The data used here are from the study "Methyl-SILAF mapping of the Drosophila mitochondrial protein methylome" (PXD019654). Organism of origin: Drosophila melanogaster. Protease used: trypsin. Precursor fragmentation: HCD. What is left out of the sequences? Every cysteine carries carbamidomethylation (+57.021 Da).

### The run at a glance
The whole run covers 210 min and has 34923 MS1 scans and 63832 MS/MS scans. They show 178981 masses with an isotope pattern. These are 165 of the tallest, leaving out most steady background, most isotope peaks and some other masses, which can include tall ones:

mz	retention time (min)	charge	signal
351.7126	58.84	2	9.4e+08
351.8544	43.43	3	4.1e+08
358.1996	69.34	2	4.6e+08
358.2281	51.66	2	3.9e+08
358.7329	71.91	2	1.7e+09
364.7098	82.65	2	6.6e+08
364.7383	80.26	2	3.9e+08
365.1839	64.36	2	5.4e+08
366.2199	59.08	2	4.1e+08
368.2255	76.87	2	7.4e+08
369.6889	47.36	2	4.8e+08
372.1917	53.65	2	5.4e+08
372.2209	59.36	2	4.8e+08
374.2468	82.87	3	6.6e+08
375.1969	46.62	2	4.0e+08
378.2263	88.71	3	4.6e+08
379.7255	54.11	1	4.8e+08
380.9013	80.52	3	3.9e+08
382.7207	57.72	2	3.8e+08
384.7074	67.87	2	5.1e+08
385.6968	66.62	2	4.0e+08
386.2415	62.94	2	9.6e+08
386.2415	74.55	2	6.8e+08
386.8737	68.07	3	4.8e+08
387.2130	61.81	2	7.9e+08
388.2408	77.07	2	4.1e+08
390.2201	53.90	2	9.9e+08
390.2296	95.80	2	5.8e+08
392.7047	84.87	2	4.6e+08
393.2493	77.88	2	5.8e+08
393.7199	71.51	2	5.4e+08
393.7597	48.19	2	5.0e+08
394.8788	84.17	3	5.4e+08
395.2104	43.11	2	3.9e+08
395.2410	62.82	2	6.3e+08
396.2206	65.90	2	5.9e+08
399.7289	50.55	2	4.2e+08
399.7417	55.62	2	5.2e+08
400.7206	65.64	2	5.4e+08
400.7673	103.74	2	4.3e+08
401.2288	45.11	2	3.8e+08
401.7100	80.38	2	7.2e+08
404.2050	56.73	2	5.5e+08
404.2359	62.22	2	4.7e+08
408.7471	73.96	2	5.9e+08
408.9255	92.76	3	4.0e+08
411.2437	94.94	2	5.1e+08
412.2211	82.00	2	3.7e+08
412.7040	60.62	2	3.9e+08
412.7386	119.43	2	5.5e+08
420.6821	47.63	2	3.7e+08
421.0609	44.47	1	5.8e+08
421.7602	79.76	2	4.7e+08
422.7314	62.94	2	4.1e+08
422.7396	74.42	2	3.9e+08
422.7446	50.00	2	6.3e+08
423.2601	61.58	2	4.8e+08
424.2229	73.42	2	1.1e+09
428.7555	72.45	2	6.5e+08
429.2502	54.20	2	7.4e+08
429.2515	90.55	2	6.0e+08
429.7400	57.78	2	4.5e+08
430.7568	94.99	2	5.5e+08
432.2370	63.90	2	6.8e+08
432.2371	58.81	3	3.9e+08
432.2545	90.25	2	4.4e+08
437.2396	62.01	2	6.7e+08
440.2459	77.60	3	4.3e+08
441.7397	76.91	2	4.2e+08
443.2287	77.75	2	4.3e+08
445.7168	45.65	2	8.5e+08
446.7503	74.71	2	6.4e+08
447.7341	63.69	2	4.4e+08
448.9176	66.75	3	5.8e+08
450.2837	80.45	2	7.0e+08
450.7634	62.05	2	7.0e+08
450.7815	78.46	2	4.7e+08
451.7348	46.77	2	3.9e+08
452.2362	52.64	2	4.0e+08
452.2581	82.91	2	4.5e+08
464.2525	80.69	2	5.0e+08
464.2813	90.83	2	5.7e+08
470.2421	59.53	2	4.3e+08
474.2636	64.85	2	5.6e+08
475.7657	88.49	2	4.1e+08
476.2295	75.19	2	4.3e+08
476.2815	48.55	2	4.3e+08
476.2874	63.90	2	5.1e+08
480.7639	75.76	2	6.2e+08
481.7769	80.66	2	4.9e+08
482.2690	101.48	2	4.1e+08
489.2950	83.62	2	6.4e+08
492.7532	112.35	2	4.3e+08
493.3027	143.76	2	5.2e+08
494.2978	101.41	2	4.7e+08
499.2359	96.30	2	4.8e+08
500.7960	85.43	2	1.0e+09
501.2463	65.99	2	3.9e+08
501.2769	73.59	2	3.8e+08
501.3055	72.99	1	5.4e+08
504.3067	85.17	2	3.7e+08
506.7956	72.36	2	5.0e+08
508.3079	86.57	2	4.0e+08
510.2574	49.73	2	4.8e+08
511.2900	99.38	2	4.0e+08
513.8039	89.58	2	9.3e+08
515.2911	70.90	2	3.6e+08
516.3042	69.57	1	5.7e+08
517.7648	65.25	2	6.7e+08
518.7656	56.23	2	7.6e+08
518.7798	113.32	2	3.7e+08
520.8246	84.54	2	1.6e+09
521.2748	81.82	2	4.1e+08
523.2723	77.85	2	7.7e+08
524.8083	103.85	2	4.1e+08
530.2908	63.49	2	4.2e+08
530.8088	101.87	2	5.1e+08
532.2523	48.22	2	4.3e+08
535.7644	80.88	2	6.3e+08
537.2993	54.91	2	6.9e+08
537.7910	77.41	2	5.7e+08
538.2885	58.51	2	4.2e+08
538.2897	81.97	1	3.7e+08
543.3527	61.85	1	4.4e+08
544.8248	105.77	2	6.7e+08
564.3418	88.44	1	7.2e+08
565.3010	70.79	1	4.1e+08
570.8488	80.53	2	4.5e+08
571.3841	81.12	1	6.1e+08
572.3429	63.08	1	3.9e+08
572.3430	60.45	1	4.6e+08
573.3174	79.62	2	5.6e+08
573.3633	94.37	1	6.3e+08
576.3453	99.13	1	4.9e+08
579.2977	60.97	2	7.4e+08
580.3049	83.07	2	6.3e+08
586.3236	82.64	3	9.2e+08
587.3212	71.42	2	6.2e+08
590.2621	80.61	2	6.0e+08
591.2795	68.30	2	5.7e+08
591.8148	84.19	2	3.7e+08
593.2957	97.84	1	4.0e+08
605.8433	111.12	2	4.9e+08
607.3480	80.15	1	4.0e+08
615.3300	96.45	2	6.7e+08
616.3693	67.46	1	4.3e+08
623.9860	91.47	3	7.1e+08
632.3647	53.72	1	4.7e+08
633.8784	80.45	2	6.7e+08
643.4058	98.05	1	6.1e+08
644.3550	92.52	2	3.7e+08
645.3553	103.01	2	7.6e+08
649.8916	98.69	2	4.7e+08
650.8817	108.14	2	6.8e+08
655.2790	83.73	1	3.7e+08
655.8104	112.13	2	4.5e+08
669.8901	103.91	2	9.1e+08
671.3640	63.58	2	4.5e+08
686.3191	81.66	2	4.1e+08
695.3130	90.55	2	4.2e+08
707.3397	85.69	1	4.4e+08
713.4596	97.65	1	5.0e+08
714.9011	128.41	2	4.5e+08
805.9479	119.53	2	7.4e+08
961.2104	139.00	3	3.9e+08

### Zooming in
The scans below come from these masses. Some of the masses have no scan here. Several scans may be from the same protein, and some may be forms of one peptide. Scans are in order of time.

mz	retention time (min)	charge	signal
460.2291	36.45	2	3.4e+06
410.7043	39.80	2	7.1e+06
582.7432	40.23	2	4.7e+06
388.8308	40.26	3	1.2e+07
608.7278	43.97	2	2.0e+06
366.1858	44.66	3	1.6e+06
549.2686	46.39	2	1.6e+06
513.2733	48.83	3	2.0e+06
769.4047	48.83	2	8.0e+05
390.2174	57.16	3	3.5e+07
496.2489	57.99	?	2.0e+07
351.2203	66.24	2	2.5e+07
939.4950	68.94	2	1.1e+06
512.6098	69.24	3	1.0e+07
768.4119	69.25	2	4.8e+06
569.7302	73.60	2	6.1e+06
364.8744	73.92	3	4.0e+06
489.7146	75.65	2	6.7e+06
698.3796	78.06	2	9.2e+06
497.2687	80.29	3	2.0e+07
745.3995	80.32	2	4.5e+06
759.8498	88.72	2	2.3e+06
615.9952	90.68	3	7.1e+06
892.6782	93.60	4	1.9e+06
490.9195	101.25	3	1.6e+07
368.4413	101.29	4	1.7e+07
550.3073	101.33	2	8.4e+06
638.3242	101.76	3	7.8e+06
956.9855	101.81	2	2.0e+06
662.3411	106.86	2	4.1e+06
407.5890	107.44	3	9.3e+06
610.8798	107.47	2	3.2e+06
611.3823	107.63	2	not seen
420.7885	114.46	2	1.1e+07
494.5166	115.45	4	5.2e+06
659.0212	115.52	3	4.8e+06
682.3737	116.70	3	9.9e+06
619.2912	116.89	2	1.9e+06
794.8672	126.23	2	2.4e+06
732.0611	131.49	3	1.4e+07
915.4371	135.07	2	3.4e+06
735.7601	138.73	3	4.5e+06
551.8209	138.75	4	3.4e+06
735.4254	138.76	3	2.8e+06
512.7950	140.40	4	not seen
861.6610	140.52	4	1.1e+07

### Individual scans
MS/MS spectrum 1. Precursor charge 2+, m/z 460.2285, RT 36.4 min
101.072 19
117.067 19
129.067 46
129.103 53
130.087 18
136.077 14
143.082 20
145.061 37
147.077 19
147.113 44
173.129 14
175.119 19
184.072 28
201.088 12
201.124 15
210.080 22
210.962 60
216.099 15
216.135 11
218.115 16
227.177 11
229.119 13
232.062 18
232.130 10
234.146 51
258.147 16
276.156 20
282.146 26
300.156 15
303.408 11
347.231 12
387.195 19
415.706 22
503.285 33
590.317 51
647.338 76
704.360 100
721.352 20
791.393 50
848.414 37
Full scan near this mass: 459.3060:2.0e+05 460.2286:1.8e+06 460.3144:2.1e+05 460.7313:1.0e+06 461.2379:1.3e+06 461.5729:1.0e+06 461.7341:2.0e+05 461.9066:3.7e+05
Identified fragments: 147.113 [y1 +K], 276.156 [y2 +E], 503.285 [y5 +GGL], 590.317 [y6 +S], 647.338 [y7 +G], 704.360 [y8 +G], 791.393 [y9 +S], 848.414 [y10 +G], 129.067 [b2 +AG], 216.099 [b3 +S], 129.103 [y1-H2O], 130.087 [y1-NH3], 258.147 [y2-H2O], 387.195 [y9-H2O²⁺], 415.706 [y10-H2O²⁺], 101.072 [a2], 117.067 [internal GS-CO], 145.061 [internal GS], 282.146 [internal GLE-H2O], 300.156 [internal GLE]
Candidate sequences:
* AGSGGSGGLEK - 0.99
Protein: Elongation factor Ts, mitochondrial (mEFTs, Q9VJC7)

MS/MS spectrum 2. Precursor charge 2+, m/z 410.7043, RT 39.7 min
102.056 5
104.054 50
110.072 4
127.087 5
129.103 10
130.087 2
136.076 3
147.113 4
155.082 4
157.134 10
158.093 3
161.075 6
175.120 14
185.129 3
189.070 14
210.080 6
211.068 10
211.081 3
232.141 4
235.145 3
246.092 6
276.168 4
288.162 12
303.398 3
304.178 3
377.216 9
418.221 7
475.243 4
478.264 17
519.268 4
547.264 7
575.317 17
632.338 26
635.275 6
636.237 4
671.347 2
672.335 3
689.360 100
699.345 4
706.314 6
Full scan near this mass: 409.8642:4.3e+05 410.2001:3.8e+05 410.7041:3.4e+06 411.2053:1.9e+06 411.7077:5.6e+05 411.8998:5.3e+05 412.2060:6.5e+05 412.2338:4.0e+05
Identified fragments: 175.120 [y1 +R], 276.168 [y2 +T], 377.216 [y3 +T], 478.264 [y4 +T], 575.317 [y5 +P], 288.162 [y5²⁺], 632.338 [y6 +G], 689.360 [y7 +G], 189.070 [b2 +MG], 246.092 [b3 +G], 158.093 [y1-NH3], 671.347 [y7-H2O], 672.335 [y7-NH3], 161.075 [a2], 127.087 [internal GP-CO], 155.082 [internal GP], 104.054 [imm(M)]
Candidate sequences:
* MGGPTTTR - 0.99
Protein: Mitochondrial ribosomal protein L48, isoform A (mRpL48, Q9VQ35)

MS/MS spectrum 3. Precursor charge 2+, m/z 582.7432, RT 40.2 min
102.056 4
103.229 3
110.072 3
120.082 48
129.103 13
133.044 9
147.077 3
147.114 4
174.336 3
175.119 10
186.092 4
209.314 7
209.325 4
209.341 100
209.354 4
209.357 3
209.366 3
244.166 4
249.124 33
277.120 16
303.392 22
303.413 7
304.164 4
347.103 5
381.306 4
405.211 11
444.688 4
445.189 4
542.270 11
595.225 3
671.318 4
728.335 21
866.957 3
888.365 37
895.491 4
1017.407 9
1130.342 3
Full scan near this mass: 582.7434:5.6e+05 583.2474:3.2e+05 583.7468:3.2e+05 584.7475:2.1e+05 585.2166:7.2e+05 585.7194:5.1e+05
Identified fragments: 175.119 [y1 +R], 304.164 [y2 +E], 405.211 [y3 +T], 542.270 [y4 +H], 671.318 [y5 +E], 728.335 [y6 +G], 888.365 [y7 +C], 444.688 [y7²⁺], 1017.407 [y8 +E], 277.120 [b2 +FE], 249.124 [a2], 347.103 [internal ECG], 102.056 [imm(E)], 110.072 [imm(H)], 120.082 [imm(F)], 133.044 [imm(C(cam))], 445.189 [y7²⁺ 13C]
Candidate sequences:
* FECGEHTER - 0.99
Protein: Elongation factor Ts, mitochondrial (mEFTs, Q9VJC7)

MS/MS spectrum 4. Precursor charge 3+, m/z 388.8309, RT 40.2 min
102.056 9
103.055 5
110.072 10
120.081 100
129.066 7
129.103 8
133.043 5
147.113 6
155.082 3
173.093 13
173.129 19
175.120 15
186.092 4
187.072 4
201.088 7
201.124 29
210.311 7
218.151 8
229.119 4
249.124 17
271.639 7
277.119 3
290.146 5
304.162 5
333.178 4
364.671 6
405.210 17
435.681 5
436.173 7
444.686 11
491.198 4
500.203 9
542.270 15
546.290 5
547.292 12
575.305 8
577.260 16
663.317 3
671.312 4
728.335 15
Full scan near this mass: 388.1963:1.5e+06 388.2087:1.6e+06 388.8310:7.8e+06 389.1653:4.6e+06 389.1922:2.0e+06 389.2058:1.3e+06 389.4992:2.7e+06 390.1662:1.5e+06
Same neutral mass as scan 3, in a different charge state and at about the same time. The peaks in common include that scan's b2, y1, y2, y3, y4, y5, y6 and y7²⁺.
Identified fragments: 175.120 [y1 +R], 304.162 [y2 +E], 405.210 [y3 +T], 542.270 [y4 +H], 271.639 [y4²⁺], 671.312 [y5 +E], 728.335 [y6 +G], 364.671 [y6²⁺], 444.686 [y7²⁺ +C], 277.119 [b2 +FE], 435.681 [y7-H2O²⁺], 436.173 [y7-NH3²⁺], 500.203 [y8-H2O²⁺], 249.124 [a2], 187.072 [internal GE], 102.056 [imm(E)], 110.072 [imm(H)], 120.081 [imm(F)], 133.043 [imm(C(cam))]
Candidate sequences:
* FECGEHTER - 0.99
Protein: Elongation factor Ts, mitochondrial (mEFTs, Q9VJC7)

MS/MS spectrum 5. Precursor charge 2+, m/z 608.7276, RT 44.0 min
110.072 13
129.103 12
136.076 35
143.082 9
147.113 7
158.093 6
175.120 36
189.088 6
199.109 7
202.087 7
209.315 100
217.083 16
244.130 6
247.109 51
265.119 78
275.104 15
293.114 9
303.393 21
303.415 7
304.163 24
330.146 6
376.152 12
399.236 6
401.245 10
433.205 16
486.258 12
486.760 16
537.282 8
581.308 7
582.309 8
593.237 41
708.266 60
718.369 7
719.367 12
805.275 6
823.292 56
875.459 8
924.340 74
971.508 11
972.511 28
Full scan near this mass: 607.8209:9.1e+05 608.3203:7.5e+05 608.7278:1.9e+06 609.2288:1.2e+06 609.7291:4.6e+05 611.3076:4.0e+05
Identified fragments: 175.120 [y1 +R], 304.163 [y2 +E], 433.205 [y3 +E], 593.237 [y4 +C], 708.266 [y5 +D], 823.292 [y6 +D], 924.340 [y7 +T], 293.114 [b2 +EY], 158.093 [y1-NH3], 805.275 [y6-H2O], 275.104 [b2-H2O], 376.152 [b3-H2O], 265.119 [a2], 189.088 [internal TD-CO], 217.083 [internal TD], 136.076 [imm(Y)]
Candidate sequences:
* EYTDDCEER - 0.99
Protein: Mitochondrial ribosomal protein L48, isoform A (mRpL48, Q9VQ35)

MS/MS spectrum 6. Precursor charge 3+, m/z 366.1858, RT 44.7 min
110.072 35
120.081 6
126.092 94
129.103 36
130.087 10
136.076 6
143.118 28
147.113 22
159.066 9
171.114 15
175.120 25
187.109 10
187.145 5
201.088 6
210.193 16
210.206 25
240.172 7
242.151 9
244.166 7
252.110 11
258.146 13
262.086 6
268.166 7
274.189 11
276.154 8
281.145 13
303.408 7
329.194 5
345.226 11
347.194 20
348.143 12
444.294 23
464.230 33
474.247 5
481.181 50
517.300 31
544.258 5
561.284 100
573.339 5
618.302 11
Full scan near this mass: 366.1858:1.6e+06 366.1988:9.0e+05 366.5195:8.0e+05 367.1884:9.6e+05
Identified fragments: 147.113 [y1 +K], 276.154 [y2 +E], 347.194 [y3 +A], 517.300 [y5 +GL], 252.110 [b2 +HN], 481.181 [b4 +ND], 129.103 [y1-H2O], 130.087 [y1-NH3], 258.146 [y2-H2O], 348.143 [b3-H2O], 242.151 [internal GLA], 110.072 [imm(H)]
Candidate sequences:
* HNNDVGLAEK - 0.99
Protein: Elongation factor Ts, mitochondrial (mEFTs, Q9VJC7)

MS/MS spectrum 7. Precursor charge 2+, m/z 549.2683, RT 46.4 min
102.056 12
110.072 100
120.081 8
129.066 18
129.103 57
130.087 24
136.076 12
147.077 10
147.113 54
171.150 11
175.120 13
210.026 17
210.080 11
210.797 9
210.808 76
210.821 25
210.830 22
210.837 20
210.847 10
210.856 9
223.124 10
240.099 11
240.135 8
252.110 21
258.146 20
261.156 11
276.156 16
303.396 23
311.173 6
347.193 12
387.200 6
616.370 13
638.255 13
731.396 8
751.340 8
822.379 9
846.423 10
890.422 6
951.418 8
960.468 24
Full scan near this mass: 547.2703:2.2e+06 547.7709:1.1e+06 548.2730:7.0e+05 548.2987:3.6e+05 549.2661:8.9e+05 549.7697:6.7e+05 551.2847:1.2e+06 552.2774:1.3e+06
Relative to scan 6, the neutral mass is about 0.99 Da heavier. Shared peaks include scan 6's b2, y1, y2 and y3.
Identified fragments: 147.113 [y1 +K], 276.156 [y2 +E], 347.193 [y3 +A], 616.370 [y6 +VGL], 731.396 [y7 +D], 846.423 [y8 +N[Deamidated]], 960.468 [y9 +N], 252.110 [b2 +HN], 638.255 [b6], 751.340 [b7 +L], 822.379 [b8 +A], 951.418 [b9 +E], 129.103 [y1-H2O], 130.087 [y1-NH3], 258.146 [y2-H2O], 102.056 [imm(E)], 110.072 [imm(H)]
Candidate sequences:
* HNN[Deamidated]DVGLAEK - 0.99
Protein: Elongation factor Ts, mitochondrial (mEFTs, Q9VJC7)

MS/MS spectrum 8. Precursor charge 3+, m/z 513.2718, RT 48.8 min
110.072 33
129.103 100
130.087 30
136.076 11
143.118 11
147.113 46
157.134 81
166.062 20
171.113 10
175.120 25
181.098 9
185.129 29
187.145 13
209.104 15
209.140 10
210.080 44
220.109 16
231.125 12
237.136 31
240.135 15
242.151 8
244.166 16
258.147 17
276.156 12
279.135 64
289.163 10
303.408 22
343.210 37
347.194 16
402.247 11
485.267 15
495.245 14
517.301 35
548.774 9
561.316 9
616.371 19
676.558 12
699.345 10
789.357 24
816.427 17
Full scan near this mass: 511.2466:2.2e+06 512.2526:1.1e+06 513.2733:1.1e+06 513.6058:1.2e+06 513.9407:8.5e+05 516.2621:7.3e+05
Against scan 6, the neutral mass is about 441.26 Da heavier. Recurring here: that scan's y1, y2, y3 and y5.
Identified fragments: 147.113 [y1 +K], 276.156 [y2 +E], 347.194 [y3 +A], 517.301 [y5 +GL], 616.371 [y6 +V], 548.774 [y10²⁺], 185.129 [b2 +AL], 129.103 [y1-H2O], 130.087 [y1-NH3], 258.147 [y2-H2O], 561.316 [b5-H2O], 157.134 [a2], 242.151 [internal GLA], 110.072 [imm(H)]
Candidate sequences:
* ALEKHNNDVGLAEK - 0.99
Protein: Elongation factor Ts, mitochondrial (mEFTs, Q9VJC7)

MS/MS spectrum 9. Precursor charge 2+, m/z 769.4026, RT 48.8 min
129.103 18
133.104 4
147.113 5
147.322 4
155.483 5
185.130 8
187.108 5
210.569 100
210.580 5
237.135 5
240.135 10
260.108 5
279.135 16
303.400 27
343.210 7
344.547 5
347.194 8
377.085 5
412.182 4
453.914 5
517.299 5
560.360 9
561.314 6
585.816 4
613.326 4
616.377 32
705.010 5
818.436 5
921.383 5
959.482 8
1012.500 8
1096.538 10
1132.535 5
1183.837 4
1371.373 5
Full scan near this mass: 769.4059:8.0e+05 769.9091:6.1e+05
Same neutral mass as scan 8, at another charge and at about the same time. The peaks in common include that scan's b2, y1, y3, y5 and y6.
Identified fragments: 147.113 [y1 +K], 347.194 [y3 +AE], 517.299 [y5 +GL], 616.377 [y6 +V], 959.482 [y9 +NND], 1096.538 [y10 +H], 185.130 [b2 +AL], 129.103 [y1-H2O], 561.314 [b5-H2O]
Candidate sequences:
* ALEKHNNDVGLAEK - 0.99
Protein: Elongation factor Ts, mitochondrial (mEFTs, Q9VJC7)

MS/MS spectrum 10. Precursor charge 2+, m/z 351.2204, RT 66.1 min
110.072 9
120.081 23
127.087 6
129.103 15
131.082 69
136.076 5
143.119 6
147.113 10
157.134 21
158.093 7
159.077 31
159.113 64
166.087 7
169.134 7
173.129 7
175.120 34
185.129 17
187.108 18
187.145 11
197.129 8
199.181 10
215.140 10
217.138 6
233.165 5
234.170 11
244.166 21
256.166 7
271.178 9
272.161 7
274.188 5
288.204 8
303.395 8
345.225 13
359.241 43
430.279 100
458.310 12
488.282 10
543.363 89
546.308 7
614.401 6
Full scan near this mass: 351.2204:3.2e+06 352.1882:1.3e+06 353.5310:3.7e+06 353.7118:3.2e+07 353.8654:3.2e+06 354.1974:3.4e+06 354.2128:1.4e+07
Identified fragments: 175.120 [y1 +R], 288.204 [y2 +L], 359.241 [y3 +A], 430.279 [y4 +A], 543.363 [y5 +L], 614.401 [y6 +A], 159.077 [b2 +SA], 272.161 [b3 +L], 158.093 [y1-NH3], 271.178 [y2-NH3], 131.082 [a2], 244.166 [a3], 157.134 [internal AL-CO], 185.129 [internal AL], 256.166 [internal ALA]
Candidate sequences:
* SALAALR - 0.75
* SALAAIR - 0.20
Leucine and isoleucine cannot be told apart here.
Protein: Elongation factor Ts, mitochondrial (mEFTs, Q9VJC7)

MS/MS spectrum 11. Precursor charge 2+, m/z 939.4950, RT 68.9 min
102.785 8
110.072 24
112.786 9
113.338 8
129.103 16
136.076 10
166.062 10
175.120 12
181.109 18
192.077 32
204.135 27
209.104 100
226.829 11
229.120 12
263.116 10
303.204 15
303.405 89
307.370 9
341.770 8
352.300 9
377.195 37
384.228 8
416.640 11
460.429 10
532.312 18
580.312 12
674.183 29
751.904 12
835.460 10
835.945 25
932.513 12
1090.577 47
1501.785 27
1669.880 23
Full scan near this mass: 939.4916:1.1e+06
Identified fragments: 204.135 [y2 +GK], 303.204 [y3 +V], 532.312 [y5 +TQ], 932.513 [y9], 1090.577 [y11 +GT], 1501.785 [y15], 1669.880 [y17 +PA], 209.104 [b2 +AH], 377.195 [b4 +PA], 129.103 [y1-H2O], 181.109 [a2], 580.312 [internal PAPTNV], 110.072 [imm(H)]
Candidate sequences:
* AHPAPTNVGTTEGITQVGK - 0.90
Protein: Elongation factor Ts, mitochondrial (mEFTs, Q9VJC7)

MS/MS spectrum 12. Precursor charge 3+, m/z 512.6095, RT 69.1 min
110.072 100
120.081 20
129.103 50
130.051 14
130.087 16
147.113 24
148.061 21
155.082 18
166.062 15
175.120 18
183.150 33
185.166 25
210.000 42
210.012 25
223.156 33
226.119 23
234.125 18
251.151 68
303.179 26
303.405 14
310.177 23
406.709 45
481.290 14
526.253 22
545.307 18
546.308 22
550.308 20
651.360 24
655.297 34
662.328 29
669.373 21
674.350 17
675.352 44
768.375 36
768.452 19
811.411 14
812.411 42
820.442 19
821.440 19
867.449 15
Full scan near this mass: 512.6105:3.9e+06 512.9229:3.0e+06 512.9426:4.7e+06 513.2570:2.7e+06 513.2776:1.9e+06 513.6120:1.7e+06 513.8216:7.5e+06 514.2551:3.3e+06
Identified fragments: 147.113 [y1 +K], 310.177 [y2 +Y], 526.253 [y4 +SE], 655.297 [y5 +E], 768.375 [y6 +I], 867.449 [y7 +V], 481.290 [b4], 669.373 [b6 +ST], 129.103 [y1-H2O], 130.087 [y1-NH3], 175.120 [b3-H2O²⁺], 550.308 [b5-H2O], 651.360 [b6-H2O]
Candidate sequences:
* LRPNSTVIESEYK - 0.99
Protein: Mitochondrial ribosomal protein L48, isoform A (mRpL48, Q9VQ35)

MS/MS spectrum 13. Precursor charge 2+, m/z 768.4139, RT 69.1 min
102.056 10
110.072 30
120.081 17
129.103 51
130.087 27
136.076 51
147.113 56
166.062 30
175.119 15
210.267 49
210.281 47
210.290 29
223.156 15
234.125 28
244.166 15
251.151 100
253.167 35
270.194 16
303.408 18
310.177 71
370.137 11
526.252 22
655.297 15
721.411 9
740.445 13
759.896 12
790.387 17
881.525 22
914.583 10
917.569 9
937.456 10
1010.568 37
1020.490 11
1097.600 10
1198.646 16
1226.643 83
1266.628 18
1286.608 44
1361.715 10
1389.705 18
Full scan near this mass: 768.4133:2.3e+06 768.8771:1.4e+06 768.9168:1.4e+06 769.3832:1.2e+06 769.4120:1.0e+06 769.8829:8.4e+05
Same neutral mass as scan 12, in a different charge state and at about the same time. Shared peaks include that scan's y1, y2, y4 and y5.
Identified fragments: 147.113 [y1 +K], 310.177 [y2 +Y], 526.252 [y4 +SE], 655.297 [y5 +E], 1266.628 [y11], 270.194 [b2 +LR], 881.525 [b8], 1010.568 [b9 +E], 1097.600 [b10 +S], 1226.643 [b11 +E], 1389.705 [b12 +Y], 129.103 [y1-H2O], 130.087 [y1-NH3], 253.167 [b2-NH3], 1198.646 [a11], 1361.715 [a12], 759.896 [p-NH3²⁺], 102.056 [imm(E)], 136.076 [imm(Y)]
Candidate sequences:
* LRPNSTVIESEYK - 0.99
Protein: Mitochondrial ribosomal protein L48, isoform A (mRpL48, Q9VQ35)

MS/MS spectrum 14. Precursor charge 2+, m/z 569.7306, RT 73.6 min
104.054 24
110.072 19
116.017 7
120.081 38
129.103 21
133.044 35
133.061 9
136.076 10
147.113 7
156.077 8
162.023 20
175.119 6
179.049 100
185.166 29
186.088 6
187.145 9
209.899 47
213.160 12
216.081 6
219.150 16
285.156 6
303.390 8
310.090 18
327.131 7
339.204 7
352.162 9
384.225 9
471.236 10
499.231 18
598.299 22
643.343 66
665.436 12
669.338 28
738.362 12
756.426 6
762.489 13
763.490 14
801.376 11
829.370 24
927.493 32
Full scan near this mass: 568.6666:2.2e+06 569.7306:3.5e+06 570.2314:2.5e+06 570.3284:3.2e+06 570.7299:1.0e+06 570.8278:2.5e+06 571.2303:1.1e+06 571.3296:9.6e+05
Identified fragments: 179.049 [y1 +C], 310.090 [y2 +M], 499.231 [b4], 598.299 [b5 +V], 669.338 [b6 +A], 829.370 [b7 +C], 219.150 [a2], 471.236 [a4], 801.376 [a7], 352.162 [internal VDH], 104.054 [imm(M)], 110.072 [imm(H)], 120.081 [imm(F)], 133.044 [imm(C(cam))]
Candidate sequences:
* FVDHVACMC - 0.99
Protein: Elongation factor Ts, mitochondrial (mEFTs, Q9VJC7)

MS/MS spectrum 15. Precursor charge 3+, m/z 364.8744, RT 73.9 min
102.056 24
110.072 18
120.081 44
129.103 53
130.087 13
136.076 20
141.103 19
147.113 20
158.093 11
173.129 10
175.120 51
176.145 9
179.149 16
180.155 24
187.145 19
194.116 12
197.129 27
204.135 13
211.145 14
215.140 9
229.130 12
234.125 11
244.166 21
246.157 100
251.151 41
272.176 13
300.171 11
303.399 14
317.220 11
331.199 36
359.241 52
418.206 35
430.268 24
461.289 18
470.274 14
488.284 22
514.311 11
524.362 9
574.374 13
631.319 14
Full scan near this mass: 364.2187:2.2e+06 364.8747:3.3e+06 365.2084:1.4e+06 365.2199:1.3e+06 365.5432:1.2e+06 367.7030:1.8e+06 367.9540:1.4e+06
Identified fragments: 175.120 [y1 +R], 246.157 [y2 +A], 359.241 [y3 +L], 488.284 [y4 +E], 158.093 [y1-NH3], 229.130 [y2-NH3], 470.274 [y4-H2O], 102.056 [imm(E)], 120.081 [imm(F)]
Candidate sequences:
* LKEFSELAR - 0.98
Protein: serine--tRNA ligase (SerRS-m, Q9VF85)

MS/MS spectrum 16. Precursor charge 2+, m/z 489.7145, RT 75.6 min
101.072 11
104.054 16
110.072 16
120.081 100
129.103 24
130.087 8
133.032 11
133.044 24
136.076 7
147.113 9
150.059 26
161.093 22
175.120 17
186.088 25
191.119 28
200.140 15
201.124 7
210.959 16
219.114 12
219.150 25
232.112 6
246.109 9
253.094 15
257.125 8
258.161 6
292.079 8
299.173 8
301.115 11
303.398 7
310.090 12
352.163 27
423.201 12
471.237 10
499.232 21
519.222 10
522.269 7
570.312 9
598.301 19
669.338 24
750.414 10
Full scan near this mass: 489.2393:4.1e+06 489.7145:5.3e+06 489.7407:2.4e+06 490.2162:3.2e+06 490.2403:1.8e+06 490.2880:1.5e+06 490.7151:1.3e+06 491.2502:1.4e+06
Against scan 14, the neutral mass is about 160.03 Da lighter. Shared peaks include that scan's b4, b5 and b6. Shifted by that mass: scan 14's y2 to 150.059 (y1 here).
Identified fragments: 150.059 [y1 +M], 310.090 [y2 +C], 499.232 [b4], 598.301 [b5 +V], 669.338 [b6 +A], 292.079 [y2-H2O], 219.150 [a2], 471.237 [a4], 352.163 [internal VDH], 423.201 [internal DHVA], 104.054 [imm(M)], 110.072 [imm(H)], 120.081 [imm(F)], 133.044 [imm(C(cam))]
Candidate sequences:
* FVDHVACM - 0.95
Protein: Elongation factor Ts, mitochondrial (mEFTs, Q9VJC7)

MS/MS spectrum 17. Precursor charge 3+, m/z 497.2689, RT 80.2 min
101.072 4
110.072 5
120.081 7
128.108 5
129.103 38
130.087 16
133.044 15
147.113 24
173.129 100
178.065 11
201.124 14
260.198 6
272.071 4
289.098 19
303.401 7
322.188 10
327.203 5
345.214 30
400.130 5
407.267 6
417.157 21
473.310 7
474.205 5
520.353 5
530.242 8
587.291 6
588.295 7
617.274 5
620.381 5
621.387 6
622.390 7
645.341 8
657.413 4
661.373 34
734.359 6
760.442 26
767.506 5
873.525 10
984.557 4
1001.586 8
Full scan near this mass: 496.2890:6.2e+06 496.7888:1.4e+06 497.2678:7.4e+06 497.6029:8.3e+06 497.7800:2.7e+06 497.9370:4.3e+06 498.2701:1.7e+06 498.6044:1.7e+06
Identified fragments: 147.113 [y1 +K], 345.214 [y3 +PT], 473.310 [y4 +K], 661.373 [y6 +GM], 760.442 [y7 +V], 873.525 [y8 +I], 1001.586 [y9 +Q], 645.341 [y11²⁺ +CQ], 201.124 [b2 +SI], 617.274 [b5 +CQQ], 129.103 [y1-H2O], 130.087 [y1-NH3], 327.203 [y3-H2O], 322.188 [y6-H2O²⁺], 984.557 [y9-NH3], 173.129 [a2], 289.098 [internal CQ], 417.157 [internal CQQ], 530.242 [internal ICQQ], 101.072 [imm(Q)], 133.044 [imm(C(cam))]
Candidate sequences:
* SICQQIVGMKPTK - 0.99
Protein: Elongation factor Ts, mitochondrial (mEFTs, Q9VJC7)

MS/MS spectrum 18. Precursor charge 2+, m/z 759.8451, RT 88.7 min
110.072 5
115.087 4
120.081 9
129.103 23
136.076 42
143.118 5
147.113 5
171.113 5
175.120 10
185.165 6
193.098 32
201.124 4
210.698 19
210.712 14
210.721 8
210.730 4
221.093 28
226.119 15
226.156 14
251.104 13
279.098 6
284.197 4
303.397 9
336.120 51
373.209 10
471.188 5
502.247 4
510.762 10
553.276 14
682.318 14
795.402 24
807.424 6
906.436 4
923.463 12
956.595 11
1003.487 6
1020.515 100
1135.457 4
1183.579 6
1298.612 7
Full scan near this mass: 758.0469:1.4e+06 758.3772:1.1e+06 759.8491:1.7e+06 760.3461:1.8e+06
Identified fragments: 175.120 [y1 +R], 553.276 [y4 +SYQ], 682.318 [y5 +E], 795.402 [y6 +L], 923.463 [y7 +Q], 1020.515 [y8 +P], 510.762 [y8²⁺], 1183.579 [y9 +Y], 1298.612 [y10 +D], 221.093 [b2 +GY], 336.120 [b3 +D], 906.436 [y7-NH3], 1003.487 [y8-NH3], 502.247 [y8-NH3²⁺], 193.098 [a2], 226.119 [internal PQ], 251.104 [internal SY], 279.098 [internal YD], 136.076 [imm(Y)]
Candidate sequences:
* GYDYPQLESYQR - 0.90
Protein: Mitochondrial ribosomal protein L48, isoform A (mRpL48, Q9VQ35)

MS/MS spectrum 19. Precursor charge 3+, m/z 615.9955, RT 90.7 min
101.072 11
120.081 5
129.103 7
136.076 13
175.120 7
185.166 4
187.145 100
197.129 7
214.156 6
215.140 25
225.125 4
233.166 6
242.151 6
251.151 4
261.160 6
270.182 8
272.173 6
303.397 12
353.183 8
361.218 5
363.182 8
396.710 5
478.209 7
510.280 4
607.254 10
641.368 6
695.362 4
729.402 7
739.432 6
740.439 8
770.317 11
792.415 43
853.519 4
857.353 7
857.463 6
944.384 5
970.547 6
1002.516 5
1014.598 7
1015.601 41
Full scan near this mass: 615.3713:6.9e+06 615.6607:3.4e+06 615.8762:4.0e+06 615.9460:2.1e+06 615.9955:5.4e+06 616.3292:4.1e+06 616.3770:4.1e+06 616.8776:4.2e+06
Identified fragments: 175.120 [y1 +R], 272.173 [y2 +P], 510.280 [y4 +TH], 695.362 [y6 +NA], 792.415 [y7 +P], 396.710 [y7²⁺], 242.151 [b2 +QL], 225.125 [b2-NH3], 353.183 [b3-NH3], 101.072 [a1], 214.156 [a2]
Candidate sequences:
* QLQAELEQLPNATHPR isolated at M+1 - 0.90
Protein: serine--tRNA ligase (SerRS-m, Q9VF85)

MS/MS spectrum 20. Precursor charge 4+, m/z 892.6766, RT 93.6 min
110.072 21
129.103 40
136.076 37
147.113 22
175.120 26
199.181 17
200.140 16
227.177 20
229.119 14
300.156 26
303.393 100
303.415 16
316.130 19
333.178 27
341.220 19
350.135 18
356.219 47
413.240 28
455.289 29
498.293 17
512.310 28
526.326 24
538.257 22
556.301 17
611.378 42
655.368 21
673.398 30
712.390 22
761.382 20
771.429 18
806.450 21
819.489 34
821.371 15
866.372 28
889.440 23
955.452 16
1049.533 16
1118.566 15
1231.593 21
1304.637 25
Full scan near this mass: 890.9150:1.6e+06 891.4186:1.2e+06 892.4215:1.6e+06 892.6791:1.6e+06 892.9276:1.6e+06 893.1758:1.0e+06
Identified fragments: 147.113 [y1 +K], 333.178 [y3 +AD], 1231.593 [y10], 300.156 [b3 +IGE], 821.371 [b7], 129.103 [y1-H2O], 110.072 [imm(H)], 136.076 [imm(Y)]
Candidate sequences:
* IGEYDKDKPAENKDDETCLIHQEYLLDADK isolated at M+2 - 0.55
Protein: Elongation factor Ts, mitochondrial (mEFTs, Q9VJC7), if the peptide is right

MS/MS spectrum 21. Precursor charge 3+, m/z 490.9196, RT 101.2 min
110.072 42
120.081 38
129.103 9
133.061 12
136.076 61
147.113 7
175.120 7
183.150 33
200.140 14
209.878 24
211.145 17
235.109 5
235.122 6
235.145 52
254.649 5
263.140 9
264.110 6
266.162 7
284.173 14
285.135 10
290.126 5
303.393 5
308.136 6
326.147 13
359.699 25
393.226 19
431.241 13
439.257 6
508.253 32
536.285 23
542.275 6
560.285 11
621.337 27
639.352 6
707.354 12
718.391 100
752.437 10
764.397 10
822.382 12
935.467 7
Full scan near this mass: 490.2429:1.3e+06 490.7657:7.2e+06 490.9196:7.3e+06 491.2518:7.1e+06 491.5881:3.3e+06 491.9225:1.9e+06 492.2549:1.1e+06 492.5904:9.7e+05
Identified fragments: 147.113 [y1 +K], 284.173 [y2 +H], 431.241 [y3 +F], 560.285 [y4 +E], 707.354 [y5 +F], 822.382 [y6 +D], 935.467 [y7 +L], 326.147 [b3 +STH], 536.285 [b5 +PL], 764.397 [b7 +LD], 129.103 [y1-H2O], 266.162 [y2-H2O], 542.275 [y4-H2O], 308.136 [b3-H2O], 439.257 [internal PLLD], 110.072 [imm(H)], 120.081 [imm(F)]
Candidate sequences:
* STHPLLDFEFHK - 0.99
Protein: Elongation factor Ts, mitochondrial (mEFTs, Q9VJC7)

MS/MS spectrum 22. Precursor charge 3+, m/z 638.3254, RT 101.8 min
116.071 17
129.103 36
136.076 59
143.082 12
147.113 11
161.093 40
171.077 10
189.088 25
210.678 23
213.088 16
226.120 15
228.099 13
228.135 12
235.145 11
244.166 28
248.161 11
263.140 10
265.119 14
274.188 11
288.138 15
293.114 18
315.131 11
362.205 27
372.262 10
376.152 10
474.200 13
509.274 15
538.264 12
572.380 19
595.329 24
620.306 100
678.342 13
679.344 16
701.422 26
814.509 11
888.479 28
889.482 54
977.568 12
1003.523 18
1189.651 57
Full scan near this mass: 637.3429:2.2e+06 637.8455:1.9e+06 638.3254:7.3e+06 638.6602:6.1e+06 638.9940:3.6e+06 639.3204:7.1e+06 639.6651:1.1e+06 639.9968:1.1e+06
Identified fragments: 147.113 [y1 +K], 244.166 [y2 +P], 372.262 [y3 +K], 572.380 [y5 +SL], 701.422 [y6 +E], 814.509 [y7 +L], 977.568 [y8 +Y], 1189.651 [y10 +PD], 595.329 [y10²⁺], 189.088 [b2 +TS], 129.103 [y1-H2O], 171.077 [b2-H2O], 228.099 [b3-H2O], 315.131 [b4-H2O], 161.093 [a2], 213.088 [internal PD], 235.145 [internal VY-CO], 263.140 [internal VY], 265.119 [internal YE-CO], 293.114 [internal YE], 376.152 [internal PDY], 136.076 [imm(Y)]
Candidate sequences:
* TSGSVYEPDYLESLKPK - 0.99
Protein: Mitochondrial ribosomal protein L48, isoform A (mRpL48, Q9VQ35)

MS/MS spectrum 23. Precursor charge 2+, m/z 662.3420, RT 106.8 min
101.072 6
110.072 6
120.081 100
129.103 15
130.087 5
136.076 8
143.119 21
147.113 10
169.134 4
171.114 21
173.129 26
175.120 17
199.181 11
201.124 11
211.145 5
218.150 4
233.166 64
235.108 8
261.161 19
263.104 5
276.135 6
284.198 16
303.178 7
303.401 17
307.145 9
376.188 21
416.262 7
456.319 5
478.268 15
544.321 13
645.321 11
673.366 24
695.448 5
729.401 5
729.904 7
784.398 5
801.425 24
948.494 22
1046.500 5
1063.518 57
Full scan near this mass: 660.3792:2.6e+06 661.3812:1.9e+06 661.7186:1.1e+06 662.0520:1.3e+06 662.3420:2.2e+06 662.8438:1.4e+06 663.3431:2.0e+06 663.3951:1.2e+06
Identified fragments: 175.120 [y1 +R], 303.178 [y2 +Q], 416.262 [y3 +L], 544.321 [y4 +Q], 673.366 [y5 +E], 801.425 [y6 +Q], 948.494 [y7 +F], 1063.518 [y8 +D], 261.161 [b2 +FL], 376.188 [b3 +D], 784.398 [y6-NH3], 1046.500 [y8-NH3], 233.166 [a2], 235.108 [internal DF-CO], 263.104 [internal DF], 276.135 [internal FQ], 101.072 [imm(Q)], 120.081 [imm(F)]
Candidate sequences:
* FLDFQEQLQR - 0.99
Protein: Calcium uptake protein 1 homolog, mitochondrial (MICU1, A2VEI2)

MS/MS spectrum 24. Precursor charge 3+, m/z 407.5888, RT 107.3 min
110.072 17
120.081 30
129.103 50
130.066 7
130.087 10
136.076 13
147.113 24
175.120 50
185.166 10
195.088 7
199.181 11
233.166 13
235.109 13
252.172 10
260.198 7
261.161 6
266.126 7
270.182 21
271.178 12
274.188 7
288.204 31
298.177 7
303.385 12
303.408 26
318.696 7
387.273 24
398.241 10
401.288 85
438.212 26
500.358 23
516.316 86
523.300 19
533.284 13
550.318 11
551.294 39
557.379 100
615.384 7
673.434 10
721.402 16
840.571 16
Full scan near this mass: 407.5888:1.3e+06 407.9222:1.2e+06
Identified fragments: 175.120 [y1 +R], 288.204 [y2 +I], 401.288 [y3 +L], 500.358 [y4 +V], 557.379 [y5 +G], 840.571 [y8 +GLI], 438.212 [b5], 551.294 [b6 +L], 721.402 [b8 +IG], 271.178 [y2-NH3], 533.284 [b6-H2O], 523.300 [a6], 195.088 [internal HG], 266.126 [internal AHG], 270.182 [internal IGV], 110.072 [imm(H)]
Candidate sequences:
* ATAHGLIGVLIR - 0.99
Protein: Elongation factor Ts, mitochondrial (mEFTs, Q9VJC7)

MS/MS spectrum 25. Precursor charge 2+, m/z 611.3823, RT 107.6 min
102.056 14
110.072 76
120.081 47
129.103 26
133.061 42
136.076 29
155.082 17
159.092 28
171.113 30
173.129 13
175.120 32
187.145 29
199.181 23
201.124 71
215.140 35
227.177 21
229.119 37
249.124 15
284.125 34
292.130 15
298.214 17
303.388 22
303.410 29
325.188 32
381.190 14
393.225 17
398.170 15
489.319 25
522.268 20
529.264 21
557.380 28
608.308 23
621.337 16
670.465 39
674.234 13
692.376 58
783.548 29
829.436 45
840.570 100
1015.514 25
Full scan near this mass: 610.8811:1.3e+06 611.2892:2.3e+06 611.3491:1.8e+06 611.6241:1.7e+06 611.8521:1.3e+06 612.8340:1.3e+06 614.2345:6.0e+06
Identified fragments: 175.120 [y1 +R], 557.380 [y5], 670.465 [y6 +I], 783.548 [y7 +L], 840.570 [y8 +G], 489.319 [y9²⁺ +H], 381.190 [b4], 155.082 [b2-H2O], 110.072 [imm(H)]
Candidate sequences:
* ATAHGLIGVLIR isolated at M+1 - 0.99
Protein: Elongation factor Ts, mitochondrial (mEFTs, Q9VJC7)

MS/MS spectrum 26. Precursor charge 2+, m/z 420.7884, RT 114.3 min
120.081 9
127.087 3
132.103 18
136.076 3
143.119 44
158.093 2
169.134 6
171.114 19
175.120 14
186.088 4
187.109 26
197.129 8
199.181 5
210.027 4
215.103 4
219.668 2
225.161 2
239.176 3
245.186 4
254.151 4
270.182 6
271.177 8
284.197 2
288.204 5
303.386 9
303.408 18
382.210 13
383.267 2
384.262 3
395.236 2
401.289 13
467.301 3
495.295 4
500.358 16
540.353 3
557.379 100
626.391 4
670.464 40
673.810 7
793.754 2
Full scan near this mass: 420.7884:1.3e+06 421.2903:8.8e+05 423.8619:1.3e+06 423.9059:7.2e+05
Against scan 24, this peptide measures about 380.18 Da lighter. Shared peaks include scan 24's y1, y2, y3, y4 and y5. Shifted by that mass: that scan's b6 to 171.114 (b2 here).
Identified fragments: 175.120 [y1 +R], 288.204 [y2 +I], 401.289 [y3 +L], 500.358 [y4 +V], 557.379 [y5 +G], 670.464 [y6 +I], 171.114 [b2 +GL], 284.197 [b3 +I], 158.093 [y1-NH3], 271.177 [y2-NH3], 384.262 [y3-NH3], 540.353 [y5-NH3], 143.119 [a2], 270.182 [internal IGV], 383.267 [internal LIGV]
Candidate sequences:
* GLIGVLIR - 0.99
Protein: Elongation factor Ts, mitochondrial (mEFTs, Q9VJC7)

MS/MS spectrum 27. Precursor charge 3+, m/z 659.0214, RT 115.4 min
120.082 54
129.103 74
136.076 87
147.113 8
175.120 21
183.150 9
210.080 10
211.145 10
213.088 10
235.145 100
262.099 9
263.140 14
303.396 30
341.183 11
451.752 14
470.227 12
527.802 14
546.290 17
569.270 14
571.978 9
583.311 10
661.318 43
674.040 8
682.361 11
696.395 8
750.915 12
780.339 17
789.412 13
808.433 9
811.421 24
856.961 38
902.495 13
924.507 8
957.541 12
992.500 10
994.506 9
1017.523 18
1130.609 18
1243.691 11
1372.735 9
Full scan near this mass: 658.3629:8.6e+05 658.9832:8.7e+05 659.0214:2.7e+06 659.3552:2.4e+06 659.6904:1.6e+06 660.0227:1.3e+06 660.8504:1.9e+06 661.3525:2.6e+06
Identified fragments: 175.120 [y1 +R], 546.290 [y4 +ELE], 661.318 [y5 +D], 789.412 [y6 +K], 902.495 [y7 +L], 451.752 [y7²⁺], 1017.523 [y8 +D], 1130.609 [y9 +L], 1243.691 [y10 +L], 1372.735 [y11 +E], 750.915 [y12²⁺ +K], 808.433 [y13²⁺ +D], 856.961 [y14²⁺ +P], 263.140 [b2 +YV], 235.145 [a2], 213.088 [internal PD], 341.183 [internal PDK], 470.227 [internal PDKE], 583.311 [internal PDKEL], 696.395 [internal PDKELL], 136.076 [imm(Y)]
Candidate sequences:
* YVPDKELLDLKDELER - 0.99
Protein: Mitochondrial ribosomal protein L48, isoform A (mRpL48, Q9VQ35)

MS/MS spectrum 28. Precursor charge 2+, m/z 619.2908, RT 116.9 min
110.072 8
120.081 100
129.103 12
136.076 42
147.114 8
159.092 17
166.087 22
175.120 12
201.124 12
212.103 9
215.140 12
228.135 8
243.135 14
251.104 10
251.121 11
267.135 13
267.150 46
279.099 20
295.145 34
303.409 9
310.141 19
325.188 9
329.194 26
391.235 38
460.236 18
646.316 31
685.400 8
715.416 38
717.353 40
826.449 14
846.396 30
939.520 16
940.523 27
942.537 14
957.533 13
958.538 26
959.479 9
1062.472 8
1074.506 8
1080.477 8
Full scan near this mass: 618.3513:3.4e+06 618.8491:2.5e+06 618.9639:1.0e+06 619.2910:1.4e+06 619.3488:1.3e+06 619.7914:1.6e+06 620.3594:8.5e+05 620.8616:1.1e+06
Identified fragments: 175.120 [y1 +R], 329.194 [y3 +PG], 460.236 [y4 +M], 646.316 [y5 +W], 717.353 [y6 +A], 846.396 [y7 +E], 959.479 [y8 +I], 1074.506 [y9 +D], 279.099 [b2 +YD], 251.104 [a2], 136.076 [imm(Y)], 159.092 [imm(W)]
Candidate sequences:
* YDIEAWMPGR - 0.99
Protein: serine--tRNA ligase (SerRS-m, Q9VF85)

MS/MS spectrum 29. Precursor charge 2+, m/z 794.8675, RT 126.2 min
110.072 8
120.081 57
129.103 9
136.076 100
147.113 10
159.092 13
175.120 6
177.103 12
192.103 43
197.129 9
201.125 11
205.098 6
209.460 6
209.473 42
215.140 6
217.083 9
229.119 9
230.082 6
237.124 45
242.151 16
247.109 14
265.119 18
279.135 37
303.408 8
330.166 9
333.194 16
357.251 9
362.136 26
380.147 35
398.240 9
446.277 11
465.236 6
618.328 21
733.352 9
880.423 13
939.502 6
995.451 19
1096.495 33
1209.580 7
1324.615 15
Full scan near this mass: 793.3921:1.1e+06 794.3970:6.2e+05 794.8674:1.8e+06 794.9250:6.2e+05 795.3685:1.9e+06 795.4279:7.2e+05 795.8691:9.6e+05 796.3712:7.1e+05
Identified fragments: 147.113 [y1 +K], 333.194 [y2 +W], 446.277 [y3 +L], 618.328 [y5 +GD], 733.352 [y6 +D], 880.423 [y7 +F], 995.451 [y8 +D], 1096.495 [y9 +T], 1209.580 [y10 +L], 1324.615 [y11 +D], 265.119 [b2 +YT], 380.147 [b3 +D], 129.103 [y1-H2O], 247.109 [b2-H2O], 362.136 [b3-H2O], 237.124 [a2], 197.129 [internal LT-H2O], 201.125 [internal DL-CO], 215.140 [internal LT], 217.083 [internal TD], 229.119 [internal DL], 330.166 [internal TDL], 120.081 [imm(F)], 136.076 [imm(Y)], 159.092 [imm(W)]
Candidate sequences:
* YTDLTDFDGDLWK - 0.99
Protein: Elongation factor Ts, mitochondrial (mEFTs, Q9VJC7)

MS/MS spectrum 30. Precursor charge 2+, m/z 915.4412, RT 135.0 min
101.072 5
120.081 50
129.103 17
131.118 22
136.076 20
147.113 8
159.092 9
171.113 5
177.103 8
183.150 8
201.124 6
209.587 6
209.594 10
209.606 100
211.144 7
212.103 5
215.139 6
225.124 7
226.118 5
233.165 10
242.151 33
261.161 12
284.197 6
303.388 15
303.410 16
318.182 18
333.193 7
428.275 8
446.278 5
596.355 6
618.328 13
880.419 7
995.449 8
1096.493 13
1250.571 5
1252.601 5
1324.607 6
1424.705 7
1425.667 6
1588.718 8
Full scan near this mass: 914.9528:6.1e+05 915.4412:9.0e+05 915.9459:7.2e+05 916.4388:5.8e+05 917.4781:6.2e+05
Relative to scan 29, this peptide measures about 241.15 Da heavier. Shared peaks include scan 29's y1, y2, y3, y5, y7, y8, y9 and y11.
Identified fragments: 147.113 [y1 +K], 333.193 [y2 +W], 446.278 [y3 +L], 618.328 [y5 +GD], 880.419 [y7 +FD], 995.449 [y8 +D], 1096.493 [y9 +T], 1324.607 [y11 +DL], 1425.667 [y12 +T], 1588.718 [y13 +Y], 242.151 [b2 +LQ], 129.103 [y1-H2O], 225.124 [b2-NH3], 101.072 [imm(Q)], 120.081 [imm(F)], 136.076 [imm(Y)], 159.092 [imm(W)]
Candidate sequences:
* LQYTDLTDFDGDLWK - 0.99
Protein: Elongation factor Ts, mitochondrial (mEFTs, Q9VJC7)

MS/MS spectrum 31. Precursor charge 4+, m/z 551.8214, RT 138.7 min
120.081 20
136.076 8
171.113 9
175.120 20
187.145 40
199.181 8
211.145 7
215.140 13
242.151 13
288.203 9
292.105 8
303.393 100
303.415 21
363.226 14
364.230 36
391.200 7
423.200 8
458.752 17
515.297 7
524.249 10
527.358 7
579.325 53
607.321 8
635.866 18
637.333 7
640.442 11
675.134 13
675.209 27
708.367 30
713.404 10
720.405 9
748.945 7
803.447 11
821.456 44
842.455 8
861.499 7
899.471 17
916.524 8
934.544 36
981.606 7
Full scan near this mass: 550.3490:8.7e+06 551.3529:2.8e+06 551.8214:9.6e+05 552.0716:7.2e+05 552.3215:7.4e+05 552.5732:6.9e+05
Identified fragments: 175.120 [y1 +R], 458.752 [y8²⁺], 515.297 [y9²⁺ +I], 579.325 [y11²⁺ +GA], 635.866 [y12²⁺ +I], 748.945 [y14²⁺ +LL], 215.140 [b2 +TL], 524.249 [b5 +GDH], 637.333 [b6 +L], 708.367 [b7 +A], 821.456 [b8 +L], 934.544 [b9 +L], 713.404 [y6-NH3], 842.455 [y7-NH3], 899.471 [y8-NH3], 803.447 [b8-H2O], 916.524 [b9-H2O], 187.145 [a2], 171.113 [internal LG], 242.151 [internal IGA], 423.200 [internal LGDH]
Candidate sequences:
* TLGDHLALLIGAIGENATIRR - 0.99
Protein: Elongation factor Ts, mitochondrial (mEFTs, Q9VJC7)

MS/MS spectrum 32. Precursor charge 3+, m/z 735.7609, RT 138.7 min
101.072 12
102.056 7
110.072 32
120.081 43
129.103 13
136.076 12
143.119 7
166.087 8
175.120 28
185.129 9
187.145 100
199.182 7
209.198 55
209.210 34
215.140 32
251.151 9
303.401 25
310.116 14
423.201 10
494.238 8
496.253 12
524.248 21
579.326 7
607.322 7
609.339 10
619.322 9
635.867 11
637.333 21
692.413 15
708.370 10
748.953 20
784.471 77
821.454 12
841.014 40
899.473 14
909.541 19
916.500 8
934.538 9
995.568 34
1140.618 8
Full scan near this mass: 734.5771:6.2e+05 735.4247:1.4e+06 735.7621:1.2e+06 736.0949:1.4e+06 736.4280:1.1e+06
Identified fragments: 175.120 [y1 +R], 916.500 [y8], 579.326 [y11²⁺ +GAI], 635.867 [y12²⁺ +I], 692.413 [y13²⁺ +L], 748.953 [y14²⁺ +L], 784.471 [y15²⁺ +A], 841.014 [y16²⁺ +L], 909.541 [y17²⁺ +H], 995.568 [y19²⁺ +GD], 215.140 [b2 +TL], 524.248 [b5 +GDH], 637.333 [b6 +L], 708.370 [b7 +A], 821.454 [b8 +L], 934.538 [b9 +L], 899.473 [y8-NH3], 1140.618 [y11-NH3], 619.322 [b6-H2O], 187.145 [a2], 496.253 [a5], 609.339 [a6], 185.129 [internal LA], 251.151 [internal HL], 310.116 [internal GDH], 423.201 [internal LGDH], 102.056 [imm(E)], 110.072 [imm(H)]
Candidate sequences:
* TLGDHLALLIGAIGENATIRR isolated at M+1 - 0.99
Protein: Elongation factor Ts, mitochondrial (mEFTs, Q9VJC7)

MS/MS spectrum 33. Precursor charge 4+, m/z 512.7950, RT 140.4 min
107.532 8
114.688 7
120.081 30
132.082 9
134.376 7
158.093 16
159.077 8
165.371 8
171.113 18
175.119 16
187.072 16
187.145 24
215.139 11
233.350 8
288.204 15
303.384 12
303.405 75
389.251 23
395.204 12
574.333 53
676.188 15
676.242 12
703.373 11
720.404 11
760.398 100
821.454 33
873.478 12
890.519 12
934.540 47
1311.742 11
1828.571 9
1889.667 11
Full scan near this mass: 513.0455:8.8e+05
Compared with scan 31, this peptide measures about 156.11 Da lighter. The peaks in common include scan 31's b2, b8, b9 and y1.
Identified fragments: 175.119 [y1 +R], 288.204 [y2 +I], 389.251 [y3 +T], 574.333 [y5 +NA], 703.373 [y6 +E], 760.398 [y7 +G], 873.478 [y8 +I], 215.139 [b2 +TL], 821.454 [b8], 934.540 [b9 +L], 158.093 [y1-NH3], 187.145 [a2], 159.077 [internal GE-CO], 171.113 [internal LG], 187.072 [internal GE]
Candidate sequences:
* TLGDHLALLIGAIGENATIR - 0.99
Protein: Elongation factor Ts, mitochondrial (mEFTs, Q9VJC7)

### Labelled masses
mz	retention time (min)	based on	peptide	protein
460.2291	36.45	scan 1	AGSGGSGGLEK	mEFTs
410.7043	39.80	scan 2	MGGPTTTR	mRpL48
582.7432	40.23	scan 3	FECGEHTER	mEFTs
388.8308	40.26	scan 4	FECGEHTER	mEFTs
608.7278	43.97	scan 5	EYTDDCEER	mRpL48
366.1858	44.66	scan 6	HNNDVGLAEK	mEFTs
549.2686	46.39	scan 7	HNN[Deamidated]DVGLAEK	mEFTs
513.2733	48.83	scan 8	ALEKHNNDVGLAEK	mEFTs
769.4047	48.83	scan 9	ALEKHNNDVGLAEK	mEFTs
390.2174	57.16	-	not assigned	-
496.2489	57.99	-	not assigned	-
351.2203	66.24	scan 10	SALAALR (I or L uncertain)	mEFTs
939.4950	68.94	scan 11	AHPAPTNVGTTEGITQVGK	mEFTs
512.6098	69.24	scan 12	LRPNSTVIESEYK	mRpL48
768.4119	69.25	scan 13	LRPNSTVIESEYK	mRpL48
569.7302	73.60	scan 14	FVDHVACMC	mEFTs
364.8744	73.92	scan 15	LKEFSELAR	SerRS-m
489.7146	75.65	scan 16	FVDHVACM	mEFTs
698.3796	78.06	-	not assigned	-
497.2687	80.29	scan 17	SICQQIVGMKPTK	mEFTs
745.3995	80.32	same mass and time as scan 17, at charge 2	SICQQIVGMKPTK	mEFTs
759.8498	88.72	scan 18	GYDYPQLESYQR	mRpL48
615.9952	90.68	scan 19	QLQAELEQLPNATHPR isolated at M+1	SerRS-m
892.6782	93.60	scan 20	IGEYDKDKPAENKDDETCLIHQEYLLDADK isolated at M+2 (uncertain)	mEFTs, if the peptide is right
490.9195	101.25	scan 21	STHPLLDFEFHK	mEFTs
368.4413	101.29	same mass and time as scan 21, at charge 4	STHPLLDFEFHK	mEFTs
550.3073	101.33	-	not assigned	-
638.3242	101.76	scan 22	TSGSVYEPDYLESLKPK	mRpL48
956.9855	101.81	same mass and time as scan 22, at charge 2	TSGSVYEPDYLESLKPK	mRpL48
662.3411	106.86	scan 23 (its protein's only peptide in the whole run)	FLDFQEQLQR	MICU1 (rests on one peptide)
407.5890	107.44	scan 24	ATAHGLIGVLIR	mEFTs
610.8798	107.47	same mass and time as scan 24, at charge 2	ATAHGLIGVLIR	mEFTs
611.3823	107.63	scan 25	ATAHGLIGVLIR isolated at M+1	mEFTs
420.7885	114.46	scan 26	GLIGVLIR	mEFTs
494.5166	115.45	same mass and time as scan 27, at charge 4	YVPDKELLDLKDELER	mRpL48
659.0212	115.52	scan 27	YVPDKELLDLKDELER	mRpL48
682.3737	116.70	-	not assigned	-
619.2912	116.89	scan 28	YDIEAWMPGR	SerRS-m
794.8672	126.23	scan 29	YTDLTDFDGDLWK	mEFTs
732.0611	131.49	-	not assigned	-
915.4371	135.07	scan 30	LQYTDLTDFDGDLWK	mEFTs
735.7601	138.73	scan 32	TLGDHLALLIGAIGENATIRR isolated at M+1	mEFTs
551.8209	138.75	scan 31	TLGDHLALLIGAIGENATIRR	mEFTs
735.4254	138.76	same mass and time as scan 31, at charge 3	TLGDHLALLIGAIGENATIRR	mEFTs
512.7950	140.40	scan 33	TLGDHLALLIGAIGENATIR	mEFTs
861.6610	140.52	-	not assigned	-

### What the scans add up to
- Scans 1, 3, 4, 6, 7, 8, 9, 10, 11, 14, 16, 17, 21, 24, 25, 26, 29, 30, 31, 32 and 33: 16 peptides of Elongation factor Ts, mitochondrial (mEFTs, Q9VJC7). These scans cover residues 19-36, 49-62, 83-94, 119-142, 160-180, 196-214, 223-247 and 296-304 of its 318 residues. Scan 20 may belong here too.
- Scans 2, 5, 12, 13, 18, 22 and 27: 6 peptides of Mitochondrial ribosomal protein L48, isoform A (mRpL48, Q9VQ35). These scans cover residues 26-42, 55-66, 95-107, 146-154 and 156-179 of its 181 residues.
- Scans 15, 19 and 28: 3 peptides of serine--tRNA ligase (SerRS-m, Q9VF85). These scans cover residues 77-92, 117-125 and 313-322 of its 417 residues.